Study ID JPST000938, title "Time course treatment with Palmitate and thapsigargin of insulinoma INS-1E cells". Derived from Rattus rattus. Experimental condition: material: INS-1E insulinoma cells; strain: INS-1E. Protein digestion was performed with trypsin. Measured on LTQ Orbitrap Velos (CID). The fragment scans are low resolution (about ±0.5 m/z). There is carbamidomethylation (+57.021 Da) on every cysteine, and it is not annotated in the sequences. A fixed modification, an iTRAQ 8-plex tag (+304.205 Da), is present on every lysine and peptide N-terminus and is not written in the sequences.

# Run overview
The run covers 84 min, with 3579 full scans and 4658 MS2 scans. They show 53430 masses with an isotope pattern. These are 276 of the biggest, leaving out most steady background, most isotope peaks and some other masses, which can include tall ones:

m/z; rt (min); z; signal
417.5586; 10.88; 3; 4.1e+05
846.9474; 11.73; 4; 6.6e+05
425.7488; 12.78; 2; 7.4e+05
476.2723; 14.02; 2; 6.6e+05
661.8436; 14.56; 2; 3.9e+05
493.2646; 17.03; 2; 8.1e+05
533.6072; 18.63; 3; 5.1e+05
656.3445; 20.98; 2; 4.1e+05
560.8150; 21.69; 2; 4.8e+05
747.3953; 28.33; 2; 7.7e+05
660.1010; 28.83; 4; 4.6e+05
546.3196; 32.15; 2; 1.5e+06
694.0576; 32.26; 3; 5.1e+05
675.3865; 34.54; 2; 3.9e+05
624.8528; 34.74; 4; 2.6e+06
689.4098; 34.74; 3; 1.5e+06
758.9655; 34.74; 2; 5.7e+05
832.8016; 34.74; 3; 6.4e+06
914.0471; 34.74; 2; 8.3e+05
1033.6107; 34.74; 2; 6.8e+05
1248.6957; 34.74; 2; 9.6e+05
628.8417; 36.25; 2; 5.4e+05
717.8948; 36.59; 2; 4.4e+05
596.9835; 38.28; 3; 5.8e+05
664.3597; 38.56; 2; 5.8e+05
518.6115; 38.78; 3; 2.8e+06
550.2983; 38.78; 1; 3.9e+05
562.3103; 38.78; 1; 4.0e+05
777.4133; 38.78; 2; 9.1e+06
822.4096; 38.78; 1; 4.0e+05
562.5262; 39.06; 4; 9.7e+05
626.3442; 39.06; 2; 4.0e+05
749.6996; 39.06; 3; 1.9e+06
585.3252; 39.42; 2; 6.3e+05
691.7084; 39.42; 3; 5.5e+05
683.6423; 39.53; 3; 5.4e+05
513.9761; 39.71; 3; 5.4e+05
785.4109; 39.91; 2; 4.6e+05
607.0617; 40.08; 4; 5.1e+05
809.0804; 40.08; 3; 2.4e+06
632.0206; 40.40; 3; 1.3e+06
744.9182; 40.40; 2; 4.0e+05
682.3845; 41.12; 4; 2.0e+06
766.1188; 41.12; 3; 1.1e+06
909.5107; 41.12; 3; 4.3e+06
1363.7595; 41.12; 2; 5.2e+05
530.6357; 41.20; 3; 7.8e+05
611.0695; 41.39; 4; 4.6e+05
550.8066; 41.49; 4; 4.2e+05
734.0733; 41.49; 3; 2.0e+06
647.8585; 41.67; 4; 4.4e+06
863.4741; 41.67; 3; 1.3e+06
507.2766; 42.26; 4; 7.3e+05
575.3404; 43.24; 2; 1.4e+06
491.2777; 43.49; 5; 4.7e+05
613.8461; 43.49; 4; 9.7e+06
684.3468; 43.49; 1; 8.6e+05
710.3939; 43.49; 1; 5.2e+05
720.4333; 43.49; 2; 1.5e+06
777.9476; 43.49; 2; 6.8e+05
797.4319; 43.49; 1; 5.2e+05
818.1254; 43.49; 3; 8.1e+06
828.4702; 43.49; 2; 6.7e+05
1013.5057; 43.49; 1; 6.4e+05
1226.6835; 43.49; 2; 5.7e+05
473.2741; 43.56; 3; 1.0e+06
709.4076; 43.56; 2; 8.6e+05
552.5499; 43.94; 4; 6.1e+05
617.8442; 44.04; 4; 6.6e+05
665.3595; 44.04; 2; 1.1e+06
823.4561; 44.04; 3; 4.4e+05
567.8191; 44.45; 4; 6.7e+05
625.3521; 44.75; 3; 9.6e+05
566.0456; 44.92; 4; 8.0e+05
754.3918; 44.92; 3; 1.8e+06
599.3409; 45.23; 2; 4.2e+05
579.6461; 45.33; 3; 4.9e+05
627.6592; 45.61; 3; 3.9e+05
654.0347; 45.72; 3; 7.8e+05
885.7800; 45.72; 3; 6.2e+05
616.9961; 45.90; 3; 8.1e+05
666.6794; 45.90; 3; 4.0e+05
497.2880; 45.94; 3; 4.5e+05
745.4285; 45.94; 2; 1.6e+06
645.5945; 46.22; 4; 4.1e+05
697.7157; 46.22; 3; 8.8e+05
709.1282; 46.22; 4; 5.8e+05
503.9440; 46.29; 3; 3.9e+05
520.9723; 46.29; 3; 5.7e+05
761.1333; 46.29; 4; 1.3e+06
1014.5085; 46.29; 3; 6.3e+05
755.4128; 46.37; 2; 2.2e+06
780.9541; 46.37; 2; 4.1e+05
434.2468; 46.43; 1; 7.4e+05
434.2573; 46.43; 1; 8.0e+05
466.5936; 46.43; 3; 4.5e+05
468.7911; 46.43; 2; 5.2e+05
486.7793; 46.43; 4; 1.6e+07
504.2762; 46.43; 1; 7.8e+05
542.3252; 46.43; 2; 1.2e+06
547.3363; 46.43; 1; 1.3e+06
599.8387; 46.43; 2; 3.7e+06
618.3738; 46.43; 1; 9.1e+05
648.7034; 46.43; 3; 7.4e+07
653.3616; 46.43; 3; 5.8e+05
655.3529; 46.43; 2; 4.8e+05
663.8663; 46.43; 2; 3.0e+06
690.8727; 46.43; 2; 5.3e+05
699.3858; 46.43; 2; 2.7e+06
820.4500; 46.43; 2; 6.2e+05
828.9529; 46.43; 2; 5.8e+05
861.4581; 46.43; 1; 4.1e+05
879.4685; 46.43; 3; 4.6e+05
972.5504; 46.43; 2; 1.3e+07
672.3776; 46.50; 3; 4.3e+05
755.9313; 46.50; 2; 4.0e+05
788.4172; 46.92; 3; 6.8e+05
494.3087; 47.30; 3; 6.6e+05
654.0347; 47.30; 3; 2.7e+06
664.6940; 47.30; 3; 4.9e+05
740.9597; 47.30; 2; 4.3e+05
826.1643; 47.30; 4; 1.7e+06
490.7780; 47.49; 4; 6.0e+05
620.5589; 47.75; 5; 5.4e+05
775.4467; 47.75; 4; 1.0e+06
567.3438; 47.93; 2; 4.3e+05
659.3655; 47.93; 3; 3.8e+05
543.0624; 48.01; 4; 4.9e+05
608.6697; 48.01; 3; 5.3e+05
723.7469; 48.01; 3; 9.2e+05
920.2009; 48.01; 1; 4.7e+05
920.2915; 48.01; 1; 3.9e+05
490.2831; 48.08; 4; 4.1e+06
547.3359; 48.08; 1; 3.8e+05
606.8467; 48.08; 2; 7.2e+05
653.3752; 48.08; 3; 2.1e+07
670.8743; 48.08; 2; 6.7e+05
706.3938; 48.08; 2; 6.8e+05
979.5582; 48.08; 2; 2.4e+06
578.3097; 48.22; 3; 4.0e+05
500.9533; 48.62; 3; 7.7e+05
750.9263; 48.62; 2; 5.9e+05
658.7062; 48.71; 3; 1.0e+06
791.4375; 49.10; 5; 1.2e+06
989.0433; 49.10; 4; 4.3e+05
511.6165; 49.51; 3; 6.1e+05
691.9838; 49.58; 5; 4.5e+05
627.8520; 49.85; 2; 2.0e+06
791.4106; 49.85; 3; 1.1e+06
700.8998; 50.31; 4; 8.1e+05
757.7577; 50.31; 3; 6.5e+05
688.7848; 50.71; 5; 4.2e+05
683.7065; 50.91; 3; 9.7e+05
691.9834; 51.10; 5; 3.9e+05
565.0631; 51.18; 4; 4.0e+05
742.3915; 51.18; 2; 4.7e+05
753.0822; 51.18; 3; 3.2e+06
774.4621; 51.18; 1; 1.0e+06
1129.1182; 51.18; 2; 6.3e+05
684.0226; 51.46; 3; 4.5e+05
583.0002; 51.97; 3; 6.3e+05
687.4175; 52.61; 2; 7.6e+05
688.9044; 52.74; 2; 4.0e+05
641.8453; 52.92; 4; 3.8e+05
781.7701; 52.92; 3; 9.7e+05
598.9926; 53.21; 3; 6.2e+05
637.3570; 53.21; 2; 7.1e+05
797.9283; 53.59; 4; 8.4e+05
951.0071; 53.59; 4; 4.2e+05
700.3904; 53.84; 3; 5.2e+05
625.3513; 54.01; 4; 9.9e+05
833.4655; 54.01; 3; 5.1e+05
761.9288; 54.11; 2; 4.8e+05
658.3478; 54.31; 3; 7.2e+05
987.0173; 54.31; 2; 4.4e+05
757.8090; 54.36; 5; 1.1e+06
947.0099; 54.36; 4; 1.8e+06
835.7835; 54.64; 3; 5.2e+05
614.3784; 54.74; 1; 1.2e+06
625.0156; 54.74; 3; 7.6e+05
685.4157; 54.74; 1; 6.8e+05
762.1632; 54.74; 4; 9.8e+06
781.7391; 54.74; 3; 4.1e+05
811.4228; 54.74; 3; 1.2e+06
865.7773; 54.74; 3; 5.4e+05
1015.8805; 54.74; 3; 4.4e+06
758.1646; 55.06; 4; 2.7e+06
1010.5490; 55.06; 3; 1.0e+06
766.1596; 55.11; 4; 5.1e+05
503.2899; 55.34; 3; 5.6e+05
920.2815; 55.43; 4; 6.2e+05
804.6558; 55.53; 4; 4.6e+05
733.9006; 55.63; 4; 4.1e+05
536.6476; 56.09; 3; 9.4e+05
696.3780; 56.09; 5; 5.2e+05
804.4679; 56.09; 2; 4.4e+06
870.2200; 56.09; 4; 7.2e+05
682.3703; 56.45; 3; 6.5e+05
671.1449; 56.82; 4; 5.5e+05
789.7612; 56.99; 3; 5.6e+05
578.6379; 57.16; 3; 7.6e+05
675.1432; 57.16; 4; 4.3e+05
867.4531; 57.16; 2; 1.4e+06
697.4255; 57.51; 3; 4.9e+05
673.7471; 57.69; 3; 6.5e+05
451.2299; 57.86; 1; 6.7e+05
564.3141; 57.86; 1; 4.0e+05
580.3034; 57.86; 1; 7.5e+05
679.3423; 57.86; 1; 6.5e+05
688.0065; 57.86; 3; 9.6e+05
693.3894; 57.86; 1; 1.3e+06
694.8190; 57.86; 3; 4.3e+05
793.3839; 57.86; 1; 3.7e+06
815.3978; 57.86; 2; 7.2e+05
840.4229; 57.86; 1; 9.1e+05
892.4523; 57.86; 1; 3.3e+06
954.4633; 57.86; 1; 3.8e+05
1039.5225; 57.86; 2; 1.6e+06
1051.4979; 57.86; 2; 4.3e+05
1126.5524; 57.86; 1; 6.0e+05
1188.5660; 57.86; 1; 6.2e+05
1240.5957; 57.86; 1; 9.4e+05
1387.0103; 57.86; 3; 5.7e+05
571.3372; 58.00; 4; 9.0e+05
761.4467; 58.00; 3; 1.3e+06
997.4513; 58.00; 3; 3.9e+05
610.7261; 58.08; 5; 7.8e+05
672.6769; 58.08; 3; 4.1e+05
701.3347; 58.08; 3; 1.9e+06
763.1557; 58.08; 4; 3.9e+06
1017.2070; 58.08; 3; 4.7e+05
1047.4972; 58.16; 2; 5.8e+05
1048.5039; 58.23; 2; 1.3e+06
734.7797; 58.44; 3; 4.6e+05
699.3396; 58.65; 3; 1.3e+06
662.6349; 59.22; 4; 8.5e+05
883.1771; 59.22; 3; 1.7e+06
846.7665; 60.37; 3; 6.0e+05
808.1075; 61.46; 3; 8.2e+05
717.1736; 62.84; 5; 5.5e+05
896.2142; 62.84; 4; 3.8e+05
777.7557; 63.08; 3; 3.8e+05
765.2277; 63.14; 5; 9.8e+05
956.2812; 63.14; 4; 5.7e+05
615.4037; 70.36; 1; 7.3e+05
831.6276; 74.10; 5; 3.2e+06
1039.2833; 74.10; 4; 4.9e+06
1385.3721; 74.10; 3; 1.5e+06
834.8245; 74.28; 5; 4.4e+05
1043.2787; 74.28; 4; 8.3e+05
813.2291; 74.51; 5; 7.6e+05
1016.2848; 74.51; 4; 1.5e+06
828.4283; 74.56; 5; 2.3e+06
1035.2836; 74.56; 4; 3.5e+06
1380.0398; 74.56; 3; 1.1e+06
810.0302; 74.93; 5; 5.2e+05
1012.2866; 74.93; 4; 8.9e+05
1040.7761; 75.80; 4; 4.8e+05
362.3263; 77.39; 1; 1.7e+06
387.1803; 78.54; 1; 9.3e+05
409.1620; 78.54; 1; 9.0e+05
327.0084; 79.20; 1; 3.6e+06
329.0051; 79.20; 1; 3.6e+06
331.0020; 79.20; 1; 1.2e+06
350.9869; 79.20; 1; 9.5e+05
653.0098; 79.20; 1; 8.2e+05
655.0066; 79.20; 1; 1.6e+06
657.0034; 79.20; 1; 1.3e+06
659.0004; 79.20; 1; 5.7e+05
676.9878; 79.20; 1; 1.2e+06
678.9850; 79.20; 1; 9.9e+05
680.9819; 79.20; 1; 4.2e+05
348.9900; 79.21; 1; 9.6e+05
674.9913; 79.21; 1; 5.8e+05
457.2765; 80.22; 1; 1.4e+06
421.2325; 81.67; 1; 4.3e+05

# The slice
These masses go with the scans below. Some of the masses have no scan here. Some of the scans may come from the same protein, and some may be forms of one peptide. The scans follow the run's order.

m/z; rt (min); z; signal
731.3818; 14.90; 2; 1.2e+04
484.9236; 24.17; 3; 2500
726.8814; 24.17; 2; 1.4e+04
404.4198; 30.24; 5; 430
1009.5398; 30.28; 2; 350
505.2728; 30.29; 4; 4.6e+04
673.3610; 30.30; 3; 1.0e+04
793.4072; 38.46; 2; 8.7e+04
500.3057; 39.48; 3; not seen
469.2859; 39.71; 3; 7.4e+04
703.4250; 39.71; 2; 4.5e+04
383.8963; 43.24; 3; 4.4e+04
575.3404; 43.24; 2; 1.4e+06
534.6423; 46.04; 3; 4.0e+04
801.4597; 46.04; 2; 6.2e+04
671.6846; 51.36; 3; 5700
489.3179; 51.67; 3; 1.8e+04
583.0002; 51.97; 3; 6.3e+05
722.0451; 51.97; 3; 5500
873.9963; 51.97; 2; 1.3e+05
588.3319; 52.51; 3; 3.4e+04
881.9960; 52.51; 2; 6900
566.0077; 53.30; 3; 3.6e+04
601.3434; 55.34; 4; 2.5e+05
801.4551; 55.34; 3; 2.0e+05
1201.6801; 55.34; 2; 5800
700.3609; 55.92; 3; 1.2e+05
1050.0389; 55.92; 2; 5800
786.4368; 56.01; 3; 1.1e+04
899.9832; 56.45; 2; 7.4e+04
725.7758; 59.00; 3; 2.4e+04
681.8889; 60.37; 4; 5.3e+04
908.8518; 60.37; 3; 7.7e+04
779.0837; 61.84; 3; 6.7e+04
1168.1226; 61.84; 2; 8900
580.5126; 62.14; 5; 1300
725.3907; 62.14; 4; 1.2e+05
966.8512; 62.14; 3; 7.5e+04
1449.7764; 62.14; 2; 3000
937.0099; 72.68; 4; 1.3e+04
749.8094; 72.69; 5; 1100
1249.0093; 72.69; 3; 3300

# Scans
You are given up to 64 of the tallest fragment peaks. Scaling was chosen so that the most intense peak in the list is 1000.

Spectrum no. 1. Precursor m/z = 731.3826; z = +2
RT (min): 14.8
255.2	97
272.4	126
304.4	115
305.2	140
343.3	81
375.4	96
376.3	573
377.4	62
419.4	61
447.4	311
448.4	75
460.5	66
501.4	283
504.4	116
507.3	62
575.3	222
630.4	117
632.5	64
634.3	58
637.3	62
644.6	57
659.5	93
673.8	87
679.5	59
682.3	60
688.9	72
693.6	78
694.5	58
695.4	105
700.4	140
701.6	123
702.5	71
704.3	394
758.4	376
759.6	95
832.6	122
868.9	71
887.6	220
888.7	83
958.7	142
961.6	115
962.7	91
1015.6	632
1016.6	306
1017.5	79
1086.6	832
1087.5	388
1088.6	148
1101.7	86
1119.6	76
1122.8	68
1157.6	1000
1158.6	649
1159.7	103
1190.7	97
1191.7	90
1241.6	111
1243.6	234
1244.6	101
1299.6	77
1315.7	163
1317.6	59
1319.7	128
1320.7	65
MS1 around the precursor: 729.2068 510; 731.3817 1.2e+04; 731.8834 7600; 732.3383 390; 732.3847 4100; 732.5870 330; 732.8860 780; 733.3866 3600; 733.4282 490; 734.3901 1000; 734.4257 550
Candidates:
1) AAGAEGAESAAPR | almost certain
Protein: NHS like 3 (Nhsl3, A0A8I6B5N9, Rattus norvegicus)
Ion assignments:
y2-NH3: 255.2
y2: 272.4
y3: 343.3
b1: 376.3
b1 isotope: 377.4
a2: 419.4
b2: 447.4
b2 isotope: 448.4
y5: 501.4
b3: 504.4
y6: 630.4
b5: 704.3
y8: 758.4
y8 isotope: 759.6
b7: 832.6
y9: 887.6
y9 isotope: 888.7
b8: 961.6
y11: 1015.6
y11 isotope: 1016.6
y12: 1086.6
y12 isotope: 1087.5
b10-H2O: 1101.7
b10: 1119.6
b11: 1190.7
b11 isotope: 1191.7

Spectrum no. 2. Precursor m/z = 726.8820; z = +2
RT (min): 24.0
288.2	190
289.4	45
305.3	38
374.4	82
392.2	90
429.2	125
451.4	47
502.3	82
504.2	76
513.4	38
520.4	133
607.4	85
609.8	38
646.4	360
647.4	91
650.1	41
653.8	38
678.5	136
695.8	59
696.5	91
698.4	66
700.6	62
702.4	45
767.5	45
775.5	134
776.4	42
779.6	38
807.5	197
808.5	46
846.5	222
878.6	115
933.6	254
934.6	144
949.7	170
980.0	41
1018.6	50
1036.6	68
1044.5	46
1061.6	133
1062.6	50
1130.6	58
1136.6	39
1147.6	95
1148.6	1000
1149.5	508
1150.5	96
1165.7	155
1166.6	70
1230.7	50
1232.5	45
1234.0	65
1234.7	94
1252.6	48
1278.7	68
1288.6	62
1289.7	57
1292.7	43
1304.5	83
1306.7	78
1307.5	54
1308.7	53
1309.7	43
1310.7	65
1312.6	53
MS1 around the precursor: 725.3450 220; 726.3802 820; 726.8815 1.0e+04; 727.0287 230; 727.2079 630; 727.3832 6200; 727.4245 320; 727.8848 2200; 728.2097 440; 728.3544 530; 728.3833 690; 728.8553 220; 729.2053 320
Candidates:
1) SQSAEAASELR | almost certain
Protein: WASH complex subunit 2C (Washc2c, A0ABK0M8B0, Rattus norvegicus)
Ion assignments:
y2 or y5++: 288.2
b1: 392.2
b2-H2O: 502.3
b2: 520.4
b3: 607.4
y6: 646.4
y6 isotope: 647.4
b4: 678.5
y7: 775.5
y7 isotope: 776.4
b5: 807.5
b5 isotope: 808.5
y8: 846.5
b6: 878.6
y9: 933.6
y9 isotope: 934.6
b7: 949.7
b8-H2O: 1018.6
b8: 1036.6
y10-NH3: 1044.5
y10: 1061.6
y10 isotope: 1062.6
b9-H2O: 1147.6
b9-NH3: 1148.6
b9-NH3 isotope: 1149.5
b9: 1165.7
b9 isotope: 1166.6
b10: 1278.7

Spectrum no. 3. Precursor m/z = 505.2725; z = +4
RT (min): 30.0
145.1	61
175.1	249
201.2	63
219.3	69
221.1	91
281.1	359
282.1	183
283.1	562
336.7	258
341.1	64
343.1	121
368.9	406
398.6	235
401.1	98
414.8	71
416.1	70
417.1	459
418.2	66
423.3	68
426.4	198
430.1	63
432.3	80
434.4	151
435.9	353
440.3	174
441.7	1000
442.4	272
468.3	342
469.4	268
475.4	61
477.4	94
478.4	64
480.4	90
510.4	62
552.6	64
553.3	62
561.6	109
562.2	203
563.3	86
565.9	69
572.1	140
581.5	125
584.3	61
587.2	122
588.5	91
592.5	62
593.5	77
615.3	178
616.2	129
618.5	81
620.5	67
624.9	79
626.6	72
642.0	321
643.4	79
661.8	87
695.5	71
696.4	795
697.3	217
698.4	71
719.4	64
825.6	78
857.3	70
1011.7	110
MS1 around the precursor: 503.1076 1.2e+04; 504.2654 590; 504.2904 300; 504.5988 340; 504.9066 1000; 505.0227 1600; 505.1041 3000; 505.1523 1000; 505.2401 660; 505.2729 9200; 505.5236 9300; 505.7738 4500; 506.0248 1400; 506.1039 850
Candidates:
1) YLDEADRDKER | almost certain
Protein: High mobility group protein 20A (Hmg20a, A0A8I6ATE6, Rattus norvegicus)
Ion assignments:
y1: 175.1
y5+++: 336.7
y3++: 368.9
y7+++: 398.6
y4++: 426.4
y8+++: 441.7
b1: 468.3
y6++: 562.2
b2: 581.5
b7++: 584.3
y7-H2O++: 588.5
b8++: 642.0
y8++: 661.8
b3: 696.4
b3 isotope: 697.3
b4: 825.6
b6: 1011.7

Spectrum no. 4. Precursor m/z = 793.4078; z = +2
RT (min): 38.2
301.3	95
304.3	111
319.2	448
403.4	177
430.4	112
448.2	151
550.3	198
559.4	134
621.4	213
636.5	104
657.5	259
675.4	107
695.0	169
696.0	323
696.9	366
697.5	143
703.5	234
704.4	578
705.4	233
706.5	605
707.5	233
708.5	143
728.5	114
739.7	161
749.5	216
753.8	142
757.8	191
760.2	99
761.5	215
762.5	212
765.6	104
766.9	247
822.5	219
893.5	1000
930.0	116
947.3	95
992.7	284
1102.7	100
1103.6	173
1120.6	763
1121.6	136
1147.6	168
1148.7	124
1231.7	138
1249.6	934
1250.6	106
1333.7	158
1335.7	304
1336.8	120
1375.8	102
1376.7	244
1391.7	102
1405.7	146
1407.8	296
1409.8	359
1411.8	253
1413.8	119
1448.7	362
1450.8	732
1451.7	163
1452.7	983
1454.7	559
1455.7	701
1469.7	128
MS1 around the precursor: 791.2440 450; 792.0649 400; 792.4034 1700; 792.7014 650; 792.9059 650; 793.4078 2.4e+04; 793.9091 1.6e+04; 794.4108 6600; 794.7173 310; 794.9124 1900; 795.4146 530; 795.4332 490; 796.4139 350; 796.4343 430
Candidates: not identified

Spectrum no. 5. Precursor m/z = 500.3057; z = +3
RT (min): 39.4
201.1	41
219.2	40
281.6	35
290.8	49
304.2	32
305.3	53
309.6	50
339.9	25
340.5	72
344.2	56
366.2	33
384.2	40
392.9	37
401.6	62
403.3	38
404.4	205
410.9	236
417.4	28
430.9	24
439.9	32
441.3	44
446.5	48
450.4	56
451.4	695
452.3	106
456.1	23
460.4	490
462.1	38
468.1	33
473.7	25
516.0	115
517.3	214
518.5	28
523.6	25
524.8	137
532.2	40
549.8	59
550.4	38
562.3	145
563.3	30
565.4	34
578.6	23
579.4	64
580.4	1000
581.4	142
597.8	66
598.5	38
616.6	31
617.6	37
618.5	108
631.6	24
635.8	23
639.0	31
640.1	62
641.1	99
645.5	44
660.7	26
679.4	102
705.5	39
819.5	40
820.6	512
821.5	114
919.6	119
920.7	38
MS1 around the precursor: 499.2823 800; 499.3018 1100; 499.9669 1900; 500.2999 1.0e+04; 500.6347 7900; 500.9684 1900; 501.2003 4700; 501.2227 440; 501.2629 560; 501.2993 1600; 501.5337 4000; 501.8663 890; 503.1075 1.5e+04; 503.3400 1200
Candidates:
1) VLTSDVEK | highly likely
Protein: Malic enzyme (Me3, A0A0G2K4C6, Rattus norvegicus)
Ion assignments:
b1: 404.4
b5++: 410.9
y5++: 441.3
y1: 451.4
y1 isotope: 452.3
b6++: 460.4
b7-H2O++: 516.0
b2: 517.3
b2 isotope: 518.5
b7++: 524.8
y2-H2O: 562.3
y2: 580.4
y2 isotope: 581.4
b3: 618.5
y3: 679.4
b4: 705.5
b5: 820.6
b5 isotope: 821.5
b6: 919.6
b6 isotope: 920.7

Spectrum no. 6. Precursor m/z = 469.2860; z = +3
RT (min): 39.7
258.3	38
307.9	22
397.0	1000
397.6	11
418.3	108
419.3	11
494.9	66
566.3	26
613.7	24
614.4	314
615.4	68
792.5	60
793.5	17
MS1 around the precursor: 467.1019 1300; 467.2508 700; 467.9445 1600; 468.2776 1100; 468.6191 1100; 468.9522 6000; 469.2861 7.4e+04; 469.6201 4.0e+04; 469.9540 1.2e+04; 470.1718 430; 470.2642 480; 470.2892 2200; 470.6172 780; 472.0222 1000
Candidates:
1) IPVPEDK | highly likely
Protein: ATP synthase peripheral stalk subunit d, mitochondrial (Atp5pd, P31399, Rattus norvegicus)
Ion assignments:
b2++: 258.3
b3++: 307.9
y4++: 397.0
b1: 418.3
b1 isotope: 419.3
y6++: 494.9
y2: 566.3
b3: 614.4
b3 isotope: 615.4
y4: 792.5
y4 isotope: 793.5

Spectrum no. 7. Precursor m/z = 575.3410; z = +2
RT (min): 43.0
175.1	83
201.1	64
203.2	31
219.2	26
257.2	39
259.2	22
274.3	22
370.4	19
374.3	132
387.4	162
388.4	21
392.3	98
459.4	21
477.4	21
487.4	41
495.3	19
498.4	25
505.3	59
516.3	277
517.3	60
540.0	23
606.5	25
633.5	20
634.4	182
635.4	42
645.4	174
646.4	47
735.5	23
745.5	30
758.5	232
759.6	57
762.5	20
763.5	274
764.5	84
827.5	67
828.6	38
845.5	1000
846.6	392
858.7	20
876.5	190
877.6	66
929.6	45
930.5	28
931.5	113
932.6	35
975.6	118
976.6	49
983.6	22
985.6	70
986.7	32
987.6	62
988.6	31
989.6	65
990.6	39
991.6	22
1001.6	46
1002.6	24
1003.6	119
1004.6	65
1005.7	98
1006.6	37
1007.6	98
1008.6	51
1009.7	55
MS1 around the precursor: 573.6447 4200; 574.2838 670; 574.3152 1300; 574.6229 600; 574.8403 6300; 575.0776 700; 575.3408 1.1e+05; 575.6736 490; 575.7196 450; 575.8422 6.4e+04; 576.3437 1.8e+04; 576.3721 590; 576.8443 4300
Candidates:
1) SIEEIVR | almost certain
Protein: Flap endonuclease 1 (Fen1, Q5XIP6, Rattus norvegicus)
Ion assignments:
y1: 175.1
y2-NH3: 257.2
y2: 274.3
y3-NH3: 370.4
y3: 387.4
y3 isotope: 388.4
b1: 392.3
a2: 477.4
b2-H2O: 487.4
y4-H2O: 498.4
b2: 505.3
y4: 516.3
y4 isotope: 517.3
a3: 606.5
b3: 634.4
b3 isotope: 635.4
y5: 645.4
y5 isotope: 646.4
a4: 735.5
b4-H2O: 745.5
y6: 758.5
y6 isotope: 759.6
b4: 763.5
b4 isotope: 764.5
b5: 876.5
b5 isotope: 877.6
b6: 975.6
b6 isotope: 976.6

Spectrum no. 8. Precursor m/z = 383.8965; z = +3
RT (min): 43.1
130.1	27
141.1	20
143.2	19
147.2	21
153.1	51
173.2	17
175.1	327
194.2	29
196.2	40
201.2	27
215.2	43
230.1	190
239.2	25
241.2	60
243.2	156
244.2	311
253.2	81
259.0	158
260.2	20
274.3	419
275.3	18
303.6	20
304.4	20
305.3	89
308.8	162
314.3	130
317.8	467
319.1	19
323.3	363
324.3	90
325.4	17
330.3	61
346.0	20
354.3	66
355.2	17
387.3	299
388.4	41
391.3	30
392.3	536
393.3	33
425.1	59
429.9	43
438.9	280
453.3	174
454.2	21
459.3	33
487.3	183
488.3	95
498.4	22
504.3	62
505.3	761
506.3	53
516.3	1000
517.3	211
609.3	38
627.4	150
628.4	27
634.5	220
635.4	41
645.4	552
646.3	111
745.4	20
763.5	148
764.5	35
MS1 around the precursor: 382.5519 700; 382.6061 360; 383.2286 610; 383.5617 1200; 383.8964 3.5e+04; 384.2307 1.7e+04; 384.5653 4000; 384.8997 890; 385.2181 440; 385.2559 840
The same neutral mass as scan 7, at another charge and at about the same time. The peaks in common include scan 7's b2, b3, b4, y1, y2, y3, y4 and y5.
Candidates:
1) SIEEIVR | almost certain
Protein: Flap endonuclease 1 (Fen1, Q5XIP6, Rattus norvegicus)
Ion assignments:
y1: 175.1
y3++: 194.2
b2++: 253.2
y4++: 259.0
y2: 274.3
y5-H2O++: 314.3
b3++: 317.8
y5++: 323.3
y3: 387.3
y3 isotope: 388.4
b1: 392.3
b1 isotope: 393.3
b5++: 438.9
b2-H2O: 487.3
y4-H2O: 498.4
b2: 505.3
b2 isotope: 506.3
y4: 516.3
y4 isotope: 517.3
y5-H2O: 627.4
b3: 634.5
b3 isotope: 635.4
y5: 645.4
y5 isotope: 646.3
b4: 763.5
b4 isotope: 764.5

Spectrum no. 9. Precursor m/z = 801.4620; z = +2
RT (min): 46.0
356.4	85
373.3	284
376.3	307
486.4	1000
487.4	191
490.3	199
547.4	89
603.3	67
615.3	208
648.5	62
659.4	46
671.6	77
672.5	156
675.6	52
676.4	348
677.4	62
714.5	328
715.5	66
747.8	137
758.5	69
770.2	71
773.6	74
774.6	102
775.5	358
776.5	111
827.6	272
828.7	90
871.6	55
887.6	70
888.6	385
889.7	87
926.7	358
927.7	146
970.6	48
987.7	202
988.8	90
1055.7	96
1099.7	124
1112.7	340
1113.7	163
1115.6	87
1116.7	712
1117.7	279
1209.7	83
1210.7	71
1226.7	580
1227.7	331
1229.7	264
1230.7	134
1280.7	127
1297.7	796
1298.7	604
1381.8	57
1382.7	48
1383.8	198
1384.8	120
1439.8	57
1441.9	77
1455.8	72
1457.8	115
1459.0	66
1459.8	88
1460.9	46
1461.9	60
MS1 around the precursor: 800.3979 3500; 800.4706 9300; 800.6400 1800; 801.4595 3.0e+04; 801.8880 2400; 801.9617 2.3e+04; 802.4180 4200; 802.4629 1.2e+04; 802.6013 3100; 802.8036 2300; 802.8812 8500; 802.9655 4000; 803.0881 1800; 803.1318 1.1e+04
Candidates:
1) ANGEVIVEIPTR | almost certain
Protein: Neuroendocrine convertase 1 (Pcsk1, P28840, Rattus norvegicus)
Ion assignments:
y3-NH3: 356.4
y3: 373.3
b1: 376.3
y4: 486.4
y4 isotope: 487.4
b2: 490.3
b3: 547.4
y5: 615.3
a4: 648.5
b4-NH3: 659.4
b4: 676.4
b4 isotope: 677.4
y6: 714.5
y6 isotope: 715.5
b5-NH3: 758.5
b5: 775.5
b5 isotope: 776.5
y7: 827.6
y7 isotope: 828.7
b6-NH3: 871.6
b6: 888.6
b6 isotope: 889.7
y8: 926.7
y8 isotope: 927.7
b7-NH3: 970.6
b7: 987.7
b7 isotope: 988.8
y9: 1055.7
b8-NH3: 1099.7
y10: 1112.7
y10 isotope: 1113.7
b8: 1116.7
b8 isotope: 1117.7
y11-NH3: 1209.7
y11-NH3 isotope: 1210.7
y11: 1226.7
y11 isotope: 1227.7
b9: 1229.7
b9 isotope: 1230.7

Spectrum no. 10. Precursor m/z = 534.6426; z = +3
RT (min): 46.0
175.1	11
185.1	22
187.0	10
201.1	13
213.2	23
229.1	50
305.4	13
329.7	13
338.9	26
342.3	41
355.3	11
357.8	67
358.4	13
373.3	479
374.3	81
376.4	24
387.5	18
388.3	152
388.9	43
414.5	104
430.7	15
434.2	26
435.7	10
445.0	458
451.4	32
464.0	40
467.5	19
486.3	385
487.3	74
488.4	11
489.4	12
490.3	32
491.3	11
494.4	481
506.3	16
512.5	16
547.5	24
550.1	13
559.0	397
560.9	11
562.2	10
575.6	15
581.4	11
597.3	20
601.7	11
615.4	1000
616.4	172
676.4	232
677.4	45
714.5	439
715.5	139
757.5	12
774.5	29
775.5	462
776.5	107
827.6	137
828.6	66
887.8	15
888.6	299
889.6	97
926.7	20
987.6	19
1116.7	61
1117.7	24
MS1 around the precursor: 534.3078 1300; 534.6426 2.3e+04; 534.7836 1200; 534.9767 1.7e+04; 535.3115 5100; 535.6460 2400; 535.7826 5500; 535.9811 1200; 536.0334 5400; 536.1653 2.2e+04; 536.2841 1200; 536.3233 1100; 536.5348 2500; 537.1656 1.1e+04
The same neutral mass as scan 9, in a different charge state and at about the same time. Shared peaks include scan 9's b5, b6, b7, b8, y3, y4, y5 and y7.
Candidates:
1) ANGEVIVEIPTR | almost certain
Protein: Neuroendocrine convertase 1 (Pcsk1, P28840, Rattus norvegicus)
Ion assignments:
y6++: 357.8
y3: 373.3
y3 isotope: 374.3
b1: 376.4
b5++: 388.3
y7++: 414.5
b6++: 445.0
y8++: 464.0
y4: 486.3
y4 isotope: 487.3
b2: 490.3
b2 isotope: 491.3
b7++: 494.4
b3: 547.5
b8++: 559.0
y5: 615.4
y5 isotope: 616.4
b4: 676.4
b4 isotope: 677.4
y6 or b11++: 714.5
b5: 775.5
b5 isotope: 776.5
y7: 827.6
y7 isotope: 828.6
b6: 888.6
b6 isotope: 889.6
b7: 987.6
b8: 1116.7
b8 isotope: 1117.7

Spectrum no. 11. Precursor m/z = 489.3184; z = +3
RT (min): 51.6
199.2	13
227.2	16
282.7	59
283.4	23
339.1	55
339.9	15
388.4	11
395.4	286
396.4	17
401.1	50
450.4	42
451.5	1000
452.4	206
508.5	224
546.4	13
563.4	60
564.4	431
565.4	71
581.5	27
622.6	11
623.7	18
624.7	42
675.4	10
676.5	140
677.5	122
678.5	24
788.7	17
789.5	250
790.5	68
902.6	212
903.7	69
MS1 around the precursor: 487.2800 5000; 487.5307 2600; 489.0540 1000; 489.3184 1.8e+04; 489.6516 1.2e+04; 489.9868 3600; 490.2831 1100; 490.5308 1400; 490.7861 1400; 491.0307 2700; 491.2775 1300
Candidates:
1) EEILLIK | highly likely
Protein: Multifunctional protein CAD (Cad, A6HA81, Rattus norvegicus)
Ion assignments:
b4++: 395.4
y1: 451.5
b2: 563.4
y2: 564.4
y2 isotope: 565.4
b3: 676.5
b4: 789.5
b5: 902.6

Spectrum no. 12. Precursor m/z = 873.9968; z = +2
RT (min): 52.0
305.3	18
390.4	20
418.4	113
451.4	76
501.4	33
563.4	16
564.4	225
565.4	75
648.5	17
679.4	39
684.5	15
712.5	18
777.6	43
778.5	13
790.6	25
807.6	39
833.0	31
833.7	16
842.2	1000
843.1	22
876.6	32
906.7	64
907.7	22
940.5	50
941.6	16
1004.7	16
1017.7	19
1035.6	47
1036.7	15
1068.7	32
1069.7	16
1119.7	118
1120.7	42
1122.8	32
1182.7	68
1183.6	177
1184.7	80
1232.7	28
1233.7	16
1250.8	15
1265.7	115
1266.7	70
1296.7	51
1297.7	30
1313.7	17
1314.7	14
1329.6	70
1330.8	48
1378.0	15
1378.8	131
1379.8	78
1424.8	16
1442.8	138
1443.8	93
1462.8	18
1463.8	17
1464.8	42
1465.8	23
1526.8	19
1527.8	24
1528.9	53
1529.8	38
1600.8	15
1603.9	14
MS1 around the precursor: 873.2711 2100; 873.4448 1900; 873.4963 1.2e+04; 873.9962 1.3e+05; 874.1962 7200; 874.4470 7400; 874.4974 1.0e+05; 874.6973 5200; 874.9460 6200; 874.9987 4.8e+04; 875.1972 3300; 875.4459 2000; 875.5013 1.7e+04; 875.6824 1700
Candidates:
1) IM(ox)FEVQDLK | almost certain
Protein: Cytoplasmic dynein 1 heavy chain 1 (Dync1h1, P38650, Rattus norvegicus)
Ion assignments:
a1: 390.4
b1: 418.4
y1: 451.4
y2: 564.4
b2: 565.4
y3: 679.4
b3: 712.5
y4-NH3: 790.6
y4: 807.6
y5: 906.7
y5 isotope: 907.7
b5: 940.5
b5 isotope: 941.6
y6-H2O: 1017.7
y6: 1035.6
y6 isotope: 1036.7
b6: 1068.7
b6 isotope: 1069.7
y7: 1182.7
b7: 1183.6
b7 isotope: 1184.7
b8: 1296.7
b8 isotope: 1297.7
y8: 1329.6
y8 isotope: 1330.8

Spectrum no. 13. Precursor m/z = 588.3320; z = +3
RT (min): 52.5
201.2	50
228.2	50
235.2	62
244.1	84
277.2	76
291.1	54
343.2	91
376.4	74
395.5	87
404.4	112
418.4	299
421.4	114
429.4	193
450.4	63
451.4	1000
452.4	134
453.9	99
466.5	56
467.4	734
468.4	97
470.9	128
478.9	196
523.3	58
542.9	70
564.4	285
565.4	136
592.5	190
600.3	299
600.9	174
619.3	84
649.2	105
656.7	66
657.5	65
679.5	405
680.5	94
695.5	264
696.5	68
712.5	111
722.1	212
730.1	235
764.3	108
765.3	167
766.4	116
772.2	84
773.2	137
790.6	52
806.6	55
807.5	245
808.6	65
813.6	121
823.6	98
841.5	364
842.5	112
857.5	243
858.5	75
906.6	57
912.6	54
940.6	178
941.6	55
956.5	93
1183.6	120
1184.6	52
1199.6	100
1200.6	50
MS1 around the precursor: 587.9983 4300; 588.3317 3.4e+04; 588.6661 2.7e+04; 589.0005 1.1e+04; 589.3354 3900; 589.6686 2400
Against scan 12, this peptide measures about 16.00 Da heavier. The peaks in common include that scan's b1, y1, y2, y3, y4 and y5. Moved by the same mass: scan 12's b5 to 956.5, b7 to 1199.6.
Candidates:
1) IM(diox)FEVQDLK | highly likely
Protein: Cytoplasmic dynein 1 heavy chain 1 (Dync1h1, P38650, Rattus norvegicus)
Ion assignments:
y4-H2O++: 395.5
y4++: 404.4
b1: 418.4
b4++: 429.4
y1: 451.4
y1 isotope: 452.4
y5++: 453.9
b5++: 478.9
b6++: 542.9
y2: 564.4
y2 isotope: 565.4
b7++: 600.3
y3: 679.5
y3 isotope: 680.5
y4-NH3: 790.6
y4: 807.5
y4 isotope: 808.6
b4: 857.5
b4 isotope: 858.5
y5: 906.6
b5: 956.5
b7: 1199.6
b7 isotope: 1200.6

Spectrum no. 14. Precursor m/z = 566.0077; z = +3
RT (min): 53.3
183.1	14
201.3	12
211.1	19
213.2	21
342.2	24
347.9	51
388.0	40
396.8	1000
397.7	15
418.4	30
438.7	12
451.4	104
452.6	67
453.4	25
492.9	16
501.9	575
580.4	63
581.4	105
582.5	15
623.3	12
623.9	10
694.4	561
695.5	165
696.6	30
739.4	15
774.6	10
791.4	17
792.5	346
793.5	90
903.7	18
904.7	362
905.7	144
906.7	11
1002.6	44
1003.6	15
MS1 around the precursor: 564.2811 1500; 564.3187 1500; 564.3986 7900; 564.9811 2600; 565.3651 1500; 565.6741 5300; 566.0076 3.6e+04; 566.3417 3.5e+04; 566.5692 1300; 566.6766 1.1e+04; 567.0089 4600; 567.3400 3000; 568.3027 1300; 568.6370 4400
Candidates:
1) IYIPLPDEK | almost certain
Protein: Transitional endoplasmic reticulum ATPase (Vcp, P46462, Rattus norvegicus)
Ion assignments:
b3++: 347.9
b1: 418.4
y1: 451.4
y6++: 501.9
y2: 580.4
b2: 581.4
b2 isotope: 582.5
b3: 694.4
y3: 695.5
y3 isotope: 696.6
y4: 792.5
y4 isotope: 793.5
b5: 904.7
y6: 1002.6
y6 isotope: 1003.6

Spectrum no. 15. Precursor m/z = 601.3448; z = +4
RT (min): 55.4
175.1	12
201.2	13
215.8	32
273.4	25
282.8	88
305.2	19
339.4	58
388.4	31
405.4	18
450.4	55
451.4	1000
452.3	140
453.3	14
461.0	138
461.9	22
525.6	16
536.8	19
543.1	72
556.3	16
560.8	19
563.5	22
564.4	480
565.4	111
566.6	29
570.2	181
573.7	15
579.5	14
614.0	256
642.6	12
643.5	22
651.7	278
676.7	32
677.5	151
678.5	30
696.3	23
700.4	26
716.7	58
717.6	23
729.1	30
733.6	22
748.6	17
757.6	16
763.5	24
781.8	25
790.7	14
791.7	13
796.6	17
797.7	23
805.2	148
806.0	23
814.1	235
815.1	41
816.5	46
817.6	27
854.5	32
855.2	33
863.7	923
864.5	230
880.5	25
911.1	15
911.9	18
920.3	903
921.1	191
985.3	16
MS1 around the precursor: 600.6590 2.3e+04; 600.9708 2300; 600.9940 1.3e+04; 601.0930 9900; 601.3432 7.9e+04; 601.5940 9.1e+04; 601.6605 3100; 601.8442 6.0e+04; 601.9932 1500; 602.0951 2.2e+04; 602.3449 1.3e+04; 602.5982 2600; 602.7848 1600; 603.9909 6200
Candidates:
1) M(ox)DELQLFRGDTVLLK | almost certain
Protein: Transitional endoplasmic reticulum ATPase (Vcp, P46462, Rattus norvegicus)
Ion assignments:
y2++: 282.8
y3++: 339.4
y1: 451.4
y2: 564.4
y2 isotope: 565.4
y12+++: 570.2
y3 or b8++: 677.5
b3: 696.3
y10++: 733.6
b10++: 763.5
y11++: 797.7
b11-H2O++: 805.2
b11++: 814.1
b12++: 863.7
b13++: 920.3

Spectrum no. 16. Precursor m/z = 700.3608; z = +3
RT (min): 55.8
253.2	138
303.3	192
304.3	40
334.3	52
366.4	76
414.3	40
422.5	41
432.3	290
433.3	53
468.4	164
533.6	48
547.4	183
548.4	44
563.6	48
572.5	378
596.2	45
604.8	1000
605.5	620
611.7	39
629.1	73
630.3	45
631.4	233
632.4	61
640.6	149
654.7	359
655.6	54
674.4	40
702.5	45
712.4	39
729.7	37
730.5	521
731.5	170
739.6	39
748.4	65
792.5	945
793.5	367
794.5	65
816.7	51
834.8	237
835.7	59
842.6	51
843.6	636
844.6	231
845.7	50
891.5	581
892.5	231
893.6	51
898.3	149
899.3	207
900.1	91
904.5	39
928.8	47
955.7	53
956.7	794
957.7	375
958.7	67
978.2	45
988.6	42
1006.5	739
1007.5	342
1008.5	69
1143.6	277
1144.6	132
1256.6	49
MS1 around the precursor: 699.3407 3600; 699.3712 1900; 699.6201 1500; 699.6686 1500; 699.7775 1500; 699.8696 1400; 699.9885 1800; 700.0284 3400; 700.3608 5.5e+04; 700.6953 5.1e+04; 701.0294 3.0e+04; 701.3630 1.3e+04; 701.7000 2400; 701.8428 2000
Candidates:
1) YYVLLHDVTSGDEQR | almost certain
Protein: Trafficking protein particle complex subunit 8 (Trappc8, F1M9W9, Rattus norvegicus)
Ion assignments:
y2: 303.3
y3-H2O: 414.3
y3: 432.3
y3 isotope: 433.3
b1: 468.4
y4 or b6++: 547.4
y10++: 572.5
b7++: 604.8
y11++: 629.1
b2: 631.4
b2 isotope: 632.4
b8++: 654.7
y6-NH3: 674.4
a3: 702.5
b3-H2O: 712.4
b3: 730.5
b3 isotope: 731.5
b10-H2O++: 739.6
y7: 792.5
y7 isotope: 793.5
y14++: 816.7
b12++: 834.8
b4: 843.6
b4 isotope: 844.6
y8: 891.5
y8 isotope: 892.5
b13++: 899.3
b5: 956.7
b5 isotope: 957.7
y9-H2O: 988.6
y9: 1006.5
y9 isotope: 1007.5
y10: 1143.6
y10 isotope: 1144.6
y11: 1256.6

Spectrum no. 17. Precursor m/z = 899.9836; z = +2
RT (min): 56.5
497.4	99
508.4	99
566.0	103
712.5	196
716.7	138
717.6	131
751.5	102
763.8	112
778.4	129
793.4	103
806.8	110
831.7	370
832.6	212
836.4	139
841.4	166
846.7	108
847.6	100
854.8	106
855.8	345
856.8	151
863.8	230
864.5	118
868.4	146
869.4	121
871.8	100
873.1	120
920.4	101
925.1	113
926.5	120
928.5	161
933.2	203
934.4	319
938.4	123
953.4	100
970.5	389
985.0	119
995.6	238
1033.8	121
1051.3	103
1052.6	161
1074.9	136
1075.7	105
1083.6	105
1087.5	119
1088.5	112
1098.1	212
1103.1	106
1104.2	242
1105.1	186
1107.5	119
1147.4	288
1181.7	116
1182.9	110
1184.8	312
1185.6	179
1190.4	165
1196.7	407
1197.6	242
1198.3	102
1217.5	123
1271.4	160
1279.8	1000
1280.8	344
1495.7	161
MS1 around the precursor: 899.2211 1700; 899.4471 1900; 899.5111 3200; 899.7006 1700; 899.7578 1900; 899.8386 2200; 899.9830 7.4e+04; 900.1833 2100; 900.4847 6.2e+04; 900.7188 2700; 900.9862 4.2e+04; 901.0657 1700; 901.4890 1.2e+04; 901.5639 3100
Candidates: unidentified

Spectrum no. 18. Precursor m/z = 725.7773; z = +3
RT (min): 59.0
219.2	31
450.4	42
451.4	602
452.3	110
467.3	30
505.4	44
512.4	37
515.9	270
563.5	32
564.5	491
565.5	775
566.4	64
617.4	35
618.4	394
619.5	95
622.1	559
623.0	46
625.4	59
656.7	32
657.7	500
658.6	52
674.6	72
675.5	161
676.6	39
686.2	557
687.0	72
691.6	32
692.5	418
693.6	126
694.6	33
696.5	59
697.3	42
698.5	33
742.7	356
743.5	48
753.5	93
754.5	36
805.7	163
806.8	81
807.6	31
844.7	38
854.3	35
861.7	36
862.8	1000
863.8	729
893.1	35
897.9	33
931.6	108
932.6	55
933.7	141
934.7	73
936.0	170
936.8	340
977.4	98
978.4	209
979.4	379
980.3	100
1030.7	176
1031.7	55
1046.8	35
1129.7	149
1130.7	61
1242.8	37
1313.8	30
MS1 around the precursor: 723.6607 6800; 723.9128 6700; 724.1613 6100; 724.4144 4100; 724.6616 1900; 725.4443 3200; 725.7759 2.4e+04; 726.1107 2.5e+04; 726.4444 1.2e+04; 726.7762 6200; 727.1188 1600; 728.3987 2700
Candidates:
1) EAIPSEVVLAGIQLK | almost certain
Protein: Crystallin beta-gamma domain containing 3 (Crybg3, M0RDY6, Rattus norvegicus)
Ion assignments:
y1: 451.4
y1 isotope: 452.3
b2: 505.4
b7++: 515.9
y2: 564.5
b8++: 565.5
b3: 618.4
b3 isotope: 619.5
b9++: 622.1
b10++: 657.7
y3-H2O: 674.6
y3-NH3: 675.5
y3-NH3 isotope: 676.6
b11++: 686.2
y3: 692.5
y3 isotope: 693.6
b12++: 742.7
y4: 805.7
y5-H2O: 844.7
b14-H2O++: 854.3
b6: 931.6
b6 isotope: 932.6
y6: 933.7
y6 isotope: 934.7
b7: 1030.7
b7 isotope: 1031.7
y7: 1046.8
b8: 1129.7
b8 isotope: 1130.7
b9: 1242.8
b10: 1313.8

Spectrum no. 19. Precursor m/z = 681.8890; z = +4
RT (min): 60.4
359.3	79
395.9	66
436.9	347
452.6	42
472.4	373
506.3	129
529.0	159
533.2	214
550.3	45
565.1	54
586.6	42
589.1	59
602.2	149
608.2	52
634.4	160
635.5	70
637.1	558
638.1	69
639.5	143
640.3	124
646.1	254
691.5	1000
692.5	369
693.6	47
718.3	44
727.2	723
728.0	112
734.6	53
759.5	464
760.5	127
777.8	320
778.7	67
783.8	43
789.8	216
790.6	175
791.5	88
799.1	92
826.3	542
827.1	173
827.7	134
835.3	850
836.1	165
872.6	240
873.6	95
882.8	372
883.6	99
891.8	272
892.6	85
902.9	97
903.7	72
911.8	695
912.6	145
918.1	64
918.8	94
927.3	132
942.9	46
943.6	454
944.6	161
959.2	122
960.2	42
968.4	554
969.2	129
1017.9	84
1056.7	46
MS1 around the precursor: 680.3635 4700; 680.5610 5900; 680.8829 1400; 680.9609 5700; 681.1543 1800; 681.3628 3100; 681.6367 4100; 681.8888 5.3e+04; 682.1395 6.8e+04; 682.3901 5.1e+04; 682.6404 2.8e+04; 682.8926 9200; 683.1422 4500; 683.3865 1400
Candidates:
1) DLPELALDTPRAPQLVGQFIAR | almost certain
Protein: Programmed cell death protein 4 (Pdcd4, Q9JID1, Rattus norvegicus)
Ion assignments:
y3: 359.3
y7++: 395.9
y4: 506.3
y10++: 565.1
y5: 634.4
y5 isotope: 635.5
b9++: 637.1
y6: 691.5
y6 isotope: 692.5
y13++: 727.2
b4: 759.5
b4 isotope: 760.5
y14++: 777.8
b12++: 799.1
y15++: 835.3
b5: 872.6
b5 isotope: 873.6
y16++: 891.8
y8: 903.7
b14++: 911.8
y17-H2O++: 918.1
y17++: 927.3
b6: 943.6
b6 isotope: 944.6
b15-H2O++: 959.2
b15++: 968.4
b16++: 1017.9
b7: 1056.7

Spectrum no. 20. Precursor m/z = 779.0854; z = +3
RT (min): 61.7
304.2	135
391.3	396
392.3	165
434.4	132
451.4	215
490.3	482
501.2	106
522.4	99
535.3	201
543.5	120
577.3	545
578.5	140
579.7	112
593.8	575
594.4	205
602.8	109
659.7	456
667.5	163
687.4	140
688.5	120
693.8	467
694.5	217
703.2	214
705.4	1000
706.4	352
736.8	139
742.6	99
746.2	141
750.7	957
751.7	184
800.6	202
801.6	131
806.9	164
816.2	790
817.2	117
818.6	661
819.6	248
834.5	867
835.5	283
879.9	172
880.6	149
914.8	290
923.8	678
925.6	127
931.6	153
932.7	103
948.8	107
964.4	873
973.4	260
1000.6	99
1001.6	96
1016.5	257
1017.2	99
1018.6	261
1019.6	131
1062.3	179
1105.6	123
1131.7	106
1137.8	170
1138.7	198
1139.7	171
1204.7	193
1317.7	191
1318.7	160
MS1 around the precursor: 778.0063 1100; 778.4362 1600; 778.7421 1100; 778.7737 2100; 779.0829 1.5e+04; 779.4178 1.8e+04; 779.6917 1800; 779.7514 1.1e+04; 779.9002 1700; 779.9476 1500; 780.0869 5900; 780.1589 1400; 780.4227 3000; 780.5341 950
Candidates:
1) ESANQPSSVLSLLQSVSER | almost certain
Protein: Crystallin beta-gamma domain containing 3 (Crybg3, M0RDY6, Rattus norvegicus)
Ion assignments:
y2: 304.2
y3: 391.3
b1: 434.4
y4: 490.3
y5: 577.3
y5 isotope: 578.5
b9-H2O++: 593.8
b9++: 602.8
y12++ or b10++: 659.7
y6-H2O: 687.4
y13++ or b11++: 703.2
y6: 705.4
y14-H2O++: 742.6
b12-H2O++: 750.7
b13++: 816.2
y7: 818.6
y7 isotope: 819.6
b5: 834.5
b5 isotope: 835.5
b15++: 923.8
y8 or b6: 931.6
b16++: 973.4
y9-H2O or b7-H2O: 1000.6
b17++: 1016.5
b7 or y9: 1018.6
b8: 1105.6
y10: 1131.7
b9: 1204.7
b10 or y12: 1317.7

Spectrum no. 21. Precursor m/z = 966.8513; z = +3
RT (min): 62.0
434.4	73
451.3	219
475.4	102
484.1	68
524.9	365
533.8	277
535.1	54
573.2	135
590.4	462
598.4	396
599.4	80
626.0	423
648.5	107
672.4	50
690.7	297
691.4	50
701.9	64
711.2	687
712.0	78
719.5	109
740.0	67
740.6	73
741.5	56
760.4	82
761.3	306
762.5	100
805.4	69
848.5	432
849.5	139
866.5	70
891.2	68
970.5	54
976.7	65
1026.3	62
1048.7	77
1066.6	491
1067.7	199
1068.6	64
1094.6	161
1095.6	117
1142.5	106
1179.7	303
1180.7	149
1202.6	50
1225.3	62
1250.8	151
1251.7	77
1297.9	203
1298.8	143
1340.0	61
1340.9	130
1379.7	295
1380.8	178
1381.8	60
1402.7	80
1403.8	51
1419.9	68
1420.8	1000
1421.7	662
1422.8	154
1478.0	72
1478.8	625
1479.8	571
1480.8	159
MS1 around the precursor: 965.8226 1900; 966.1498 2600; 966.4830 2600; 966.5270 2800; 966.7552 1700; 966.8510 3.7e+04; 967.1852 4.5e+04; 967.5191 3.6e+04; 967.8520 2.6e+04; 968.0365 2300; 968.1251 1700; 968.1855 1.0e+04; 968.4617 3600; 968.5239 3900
Candidates:
1) ETLAM(ox)TVLAEVPTQM(ox)VSYFK | almost certain
Protein: Copine-1 (Cpne1, D4A1R8, Rattus norvegicus)
Ion assignments:
y1: 451.3
b7++: 533.8
b8++: 590.4
y2: 598.4
y2 isotope: 599.4
b9++: 626.0
b3: 648.5
b10++: 690.7
y9++: 711.2
b4: 719.5
b11++: 740.0
y10++: 760.4
y3: 761.3
y3 isotope: 762.5
y4: 848.5
y4 isotope: 849.5
b5: 866.5
b15++: 976.7
b16++: 1026.3
b7-H2O: 1048.7
b7: 1066.6
b7 isotope: 1067.7
y6: 1094.6
y6 isotope: 1095.6
b8: 1179.7
b8 isotope: 1180.7
b9: 1250.8
b9 isotope: 1251.7
b10: 1379.7
b10 isotope: 1380.8
y9-H2O: 1402.7
y9: 1420.8
y9 isotope: 1421.7
b11: 1478.8
b11 isotope: 1479.8

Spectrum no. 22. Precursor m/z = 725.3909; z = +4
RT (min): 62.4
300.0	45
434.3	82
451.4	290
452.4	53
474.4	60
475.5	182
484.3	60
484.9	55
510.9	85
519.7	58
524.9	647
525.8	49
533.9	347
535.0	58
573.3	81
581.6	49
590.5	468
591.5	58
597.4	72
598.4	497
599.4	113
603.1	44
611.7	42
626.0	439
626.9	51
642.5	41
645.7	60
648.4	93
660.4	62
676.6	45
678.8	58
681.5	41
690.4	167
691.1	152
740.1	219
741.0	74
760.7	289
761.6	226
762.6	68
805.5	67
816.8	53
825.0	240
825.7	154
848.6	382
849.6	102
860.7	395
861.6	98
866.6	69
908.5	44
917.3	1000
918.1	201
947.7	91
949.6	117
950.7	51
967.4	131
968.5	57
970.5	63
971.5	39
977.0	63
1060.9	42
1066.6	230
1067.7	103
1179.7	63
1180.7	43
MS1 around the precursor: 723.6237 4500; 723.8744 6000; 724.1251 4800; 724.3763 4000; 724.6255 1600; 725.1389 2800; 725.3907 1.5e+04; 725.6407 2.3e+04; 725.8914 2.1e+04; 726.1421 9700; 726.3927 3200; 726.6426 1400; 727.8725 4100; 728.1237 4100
The same neutral mass as scan 21, at another charge and at about the same time. Shared peaks include that scan's b8++, b9++, b10++, b11++, y1, y2, y4 and y10++.
Candidates:
1) ETLAM(ox)TVLAEVPTQM(ox)VSYFK | almost certain
Protein: Copine-1 (Cpne1, D4A1R8, Rattus norvegicus)
Ion assignments:
b1: 434.3
y1: 451.4
y1 isotope: 452.4
y5++: 474.4
b7++: 533.9
b8++: 590.5
y2: 598.4
y2 isotope: 599.4
b9++: 626.0
b3: 648.4
b10-H2O++: 681.5
b10++: 690.4
b11++: 740.1
y10++: 760.7
y11++: 825.0
y4: 848.6
y4 isotope: 849.6
y12++: 860.7
b5: 866.6
y13++: 917.3
y5: 947.7
b6-H2O: 949.6
b6-H2O isotope: 950.7
b6 or b15-H2O++: 967.4
b7: 1066.6
b7 isotope: 1067.7
b8: 1179.7
b8 isotope: 1180.7

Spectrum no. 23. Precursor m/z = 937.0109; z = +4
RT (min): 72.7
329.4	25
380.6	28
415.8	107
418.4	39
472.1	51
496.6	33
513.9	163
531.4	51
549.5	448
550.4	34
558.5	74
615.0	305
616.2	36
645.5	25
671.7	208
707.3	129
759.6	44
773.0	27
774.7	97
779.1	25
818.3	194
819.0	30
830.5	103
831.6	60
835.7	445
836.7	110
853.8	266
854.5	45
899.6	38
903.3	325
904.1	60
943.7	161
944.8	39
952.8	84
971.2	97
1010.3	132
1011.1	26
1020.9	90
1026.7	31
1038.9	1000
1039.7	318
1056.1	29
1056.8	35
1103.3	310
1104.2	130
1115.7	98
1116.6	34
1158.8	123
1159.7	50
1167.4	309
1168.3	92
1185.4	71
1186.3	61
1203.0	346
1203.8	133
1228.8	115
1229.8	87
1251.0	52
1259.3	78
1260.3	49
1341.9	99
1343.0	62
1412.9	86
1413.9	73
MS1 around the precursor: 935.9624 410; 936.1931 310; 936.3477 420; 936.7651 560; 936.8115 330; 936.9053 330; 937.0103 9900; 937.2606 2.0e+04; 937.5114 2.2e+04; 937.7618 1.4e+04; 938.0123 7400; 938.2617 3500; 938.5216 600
Candidates:
1) LINNAITALLAQEGDVVASNAELESQFQAVRR | almost certain
Protein: DnaJ heat shock protein family (Hsp40) member C13 (Dnajc13, A0A8I6AFJ7, Rattus norvegicus)
Ion assignments:
b1: 418.4
y8++: 496.6
b2: 531.4
b9++: 615.0
b3: 645.5
b10++: 671.7
b11++: 707.3
y13++: 774.7
y14++: 818.3
b5: 830.5
b5 isotope: 831.6
b13++: 835.7
y15++: 853.8
y16++: 903.3
b6: 943.7
b6 isotope: 944.8
y17++: 952.8
b16++: 971.2
y18++: 1010.3
b17++: 1020.9
b7-H2O: 1026.7
y19++: 1038.9
b18++: 1056.1
y20++: 1103.3
b8: 1115.7
b8 isotope: 1116.6
y21++: 1167.4
y22++: 1203.0
b9: 1228.8
b9 isotope: 1229.8
y23++: 1259.3
b10: 1341.9
b10 isotope: 1343.0
b11: 1412.9
b11 isotope: 1413.9

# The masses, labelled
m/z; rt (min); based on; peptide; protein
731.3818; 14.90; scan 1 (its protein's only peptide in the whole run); AAGAEGAESAAPR; Nhsl3 (rests on one peptide)
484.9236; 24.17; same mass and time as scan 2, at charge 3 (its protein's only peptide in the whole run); SQSAEAASELR; Washc2c (rests on one peptide)
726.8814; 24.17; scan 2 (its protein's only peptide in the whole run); SQSAEAASELR; Washc2c (rests on one peptide)
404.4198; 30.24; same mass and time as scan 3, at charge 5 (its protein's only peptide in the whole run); YLDEADRDKER; Hmg20a (rests on one peptide)
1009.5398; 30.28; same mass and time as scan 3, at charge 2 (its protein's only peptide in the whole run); YLDEADRDKER; Hmg20a (rests on one peptide)
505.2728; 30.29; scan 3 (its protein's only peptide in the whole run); YLDEADRDKER; Hmg20a (rests on one peptide)
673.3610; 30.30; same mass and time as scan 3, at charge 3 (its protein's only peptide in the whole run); YLDEADRDKER; Hmg20a (rests on one peptide)
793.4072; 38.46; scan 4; unlabelled; -
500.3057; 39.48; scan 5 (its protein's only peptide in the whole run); VLTSDVEK; Me3 (rests on one peptide)
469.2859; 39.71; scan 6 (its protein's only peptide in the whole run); IPVPEDK; Atp5pd (rests on one peptide)
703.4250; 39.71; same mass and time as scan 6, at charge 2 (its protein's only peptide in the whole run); IPVPEDK; Atp5pd (rests on one peptide)
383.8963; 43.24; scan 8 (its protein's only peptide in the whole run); SIEEIVR; Fen1 (rests on one peptide)
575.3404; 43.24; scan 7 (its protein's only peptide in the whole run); SIEEIVR; Fen1 (rests on one peptide)
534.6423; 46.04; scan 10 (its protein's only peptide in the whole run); ANGEVIVEIPTR; Pcsk1 (rests on one peptide)
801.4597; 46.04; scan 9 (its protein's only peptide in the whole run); ANGEVIVEIPTR; Pcsk1 (rests on one peptide)
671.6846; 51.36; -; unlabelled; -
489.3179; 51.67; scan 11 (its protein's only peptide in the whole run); EEILLIK; Cad (rests on one peptide)
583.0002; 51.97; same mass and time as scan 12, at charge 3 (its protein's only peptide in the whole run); IM(ox)FEVQDLK; Dync1h1 (rests on one peptide)
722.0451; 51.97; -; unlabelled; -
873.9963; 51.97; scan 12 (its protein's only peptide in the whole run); IM(ox)FEVQDLK; Dync1h1 (rests on one peptide)
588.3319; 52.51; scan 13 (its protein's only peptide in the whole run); IM(diox)FEVQDLK; Dync1h1 (rests on one peptide)
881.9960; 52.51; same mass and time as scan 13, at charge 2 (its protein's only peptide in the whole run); IM(diox)FEVQDLK; Dync1h1 (rests on one peptide)
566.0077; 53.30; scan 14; IYIPLPDEK; Vcp
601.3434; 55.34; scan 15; M(ox)DELQLFRGDTVLLK; Vcp
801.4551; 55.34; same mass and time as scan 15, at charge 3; M(ox)DELQLFRGDTVLLK; Vcp
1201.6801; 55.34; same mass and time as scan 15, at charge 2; M(ox)DELQLFRGDTVLLK; Vcp
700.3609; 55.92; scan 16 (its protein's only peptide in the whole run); YYVLLHDVTSGDEQR; Trappc8 (rests on one peptide)
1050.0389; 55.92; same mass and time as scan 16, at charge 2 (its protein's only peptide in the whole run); YYVLLHDVTSGDEQR; Trappc8 (rests on one peptide)
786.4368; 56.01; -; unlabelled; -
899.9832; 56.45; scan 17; unlabelled; -
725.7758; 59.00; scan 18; EAIPSEVVLAGIQLK; Crybg3
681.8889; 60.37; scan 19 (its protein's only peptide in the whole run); DLPELALDTPRAPQLVGQFIAR; Pdcd4 (rests on one peptide)
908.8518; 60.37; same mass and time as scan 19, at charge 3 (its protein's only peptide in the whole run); DLPELALDTPRAPQLVGQFIAR; Pdcd4 (rests on one peptide)
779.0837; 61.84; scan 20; ESANQPSSVLSLLQSVSER; Crybg3
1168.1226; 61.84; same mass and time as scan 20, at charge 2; ESANQPSSVLSLLQSVSER; Crybg3
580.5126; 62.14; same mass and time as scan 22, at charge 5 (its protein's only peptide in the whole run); ETLAM(ox)TVLAEVPTQM(ox)VSYFK; Cpne1 (rests on one peptide)
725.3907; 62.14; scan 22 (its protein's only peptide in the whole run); ETLAM(ox)TVLAEVPTQM(ox)VSYFK; Cpne1 (rests on one peptide)
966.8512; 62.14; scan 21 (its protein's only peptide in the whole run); ETLAM(ox)TVLAEVPTQM(ox)VSYFK; Cpne1 (rests on one peptide)
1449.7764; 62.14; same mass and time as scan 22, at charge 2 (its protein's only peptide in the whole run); ETLAM(ox)TVLAEVPTQM(ox)VSYFK; Cpne1 (rests on one peptide)
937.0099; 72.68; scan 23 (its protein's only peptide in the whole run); LINNAITALLAQEGDVVASNAELESQFQAVRR; Dnajc13 (rests on one peptide)
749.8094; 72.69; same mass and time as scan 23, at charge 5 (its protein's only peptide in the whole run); LINNAITALLAQEGDVVASNAELESQFQAVRR; Dnajc13 (rests on one peptide)
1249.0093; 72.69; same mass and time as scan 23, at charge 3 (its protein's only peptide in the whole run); LINNAITALLAQEGDVVASNAELESQFQAVRR; Dnajc13 (rests on one peptide)

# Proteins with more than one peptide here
- Scans 14 and 15: 2 peptides of Transitional endoplasmic reticulum ATPase (Vcp, P46462, Rattus norvegicus). These scans cover residues 46-60 and 643-651 of its 806 residues.
- Scans 18 and 20: 2 peptides of Crystallin beta-gamma domain containing 3 (Crybg3, M0RDY6, Rattus norvegicus). These scans cover residues 1220-1234 and 2094-2112 of its 2952 residues.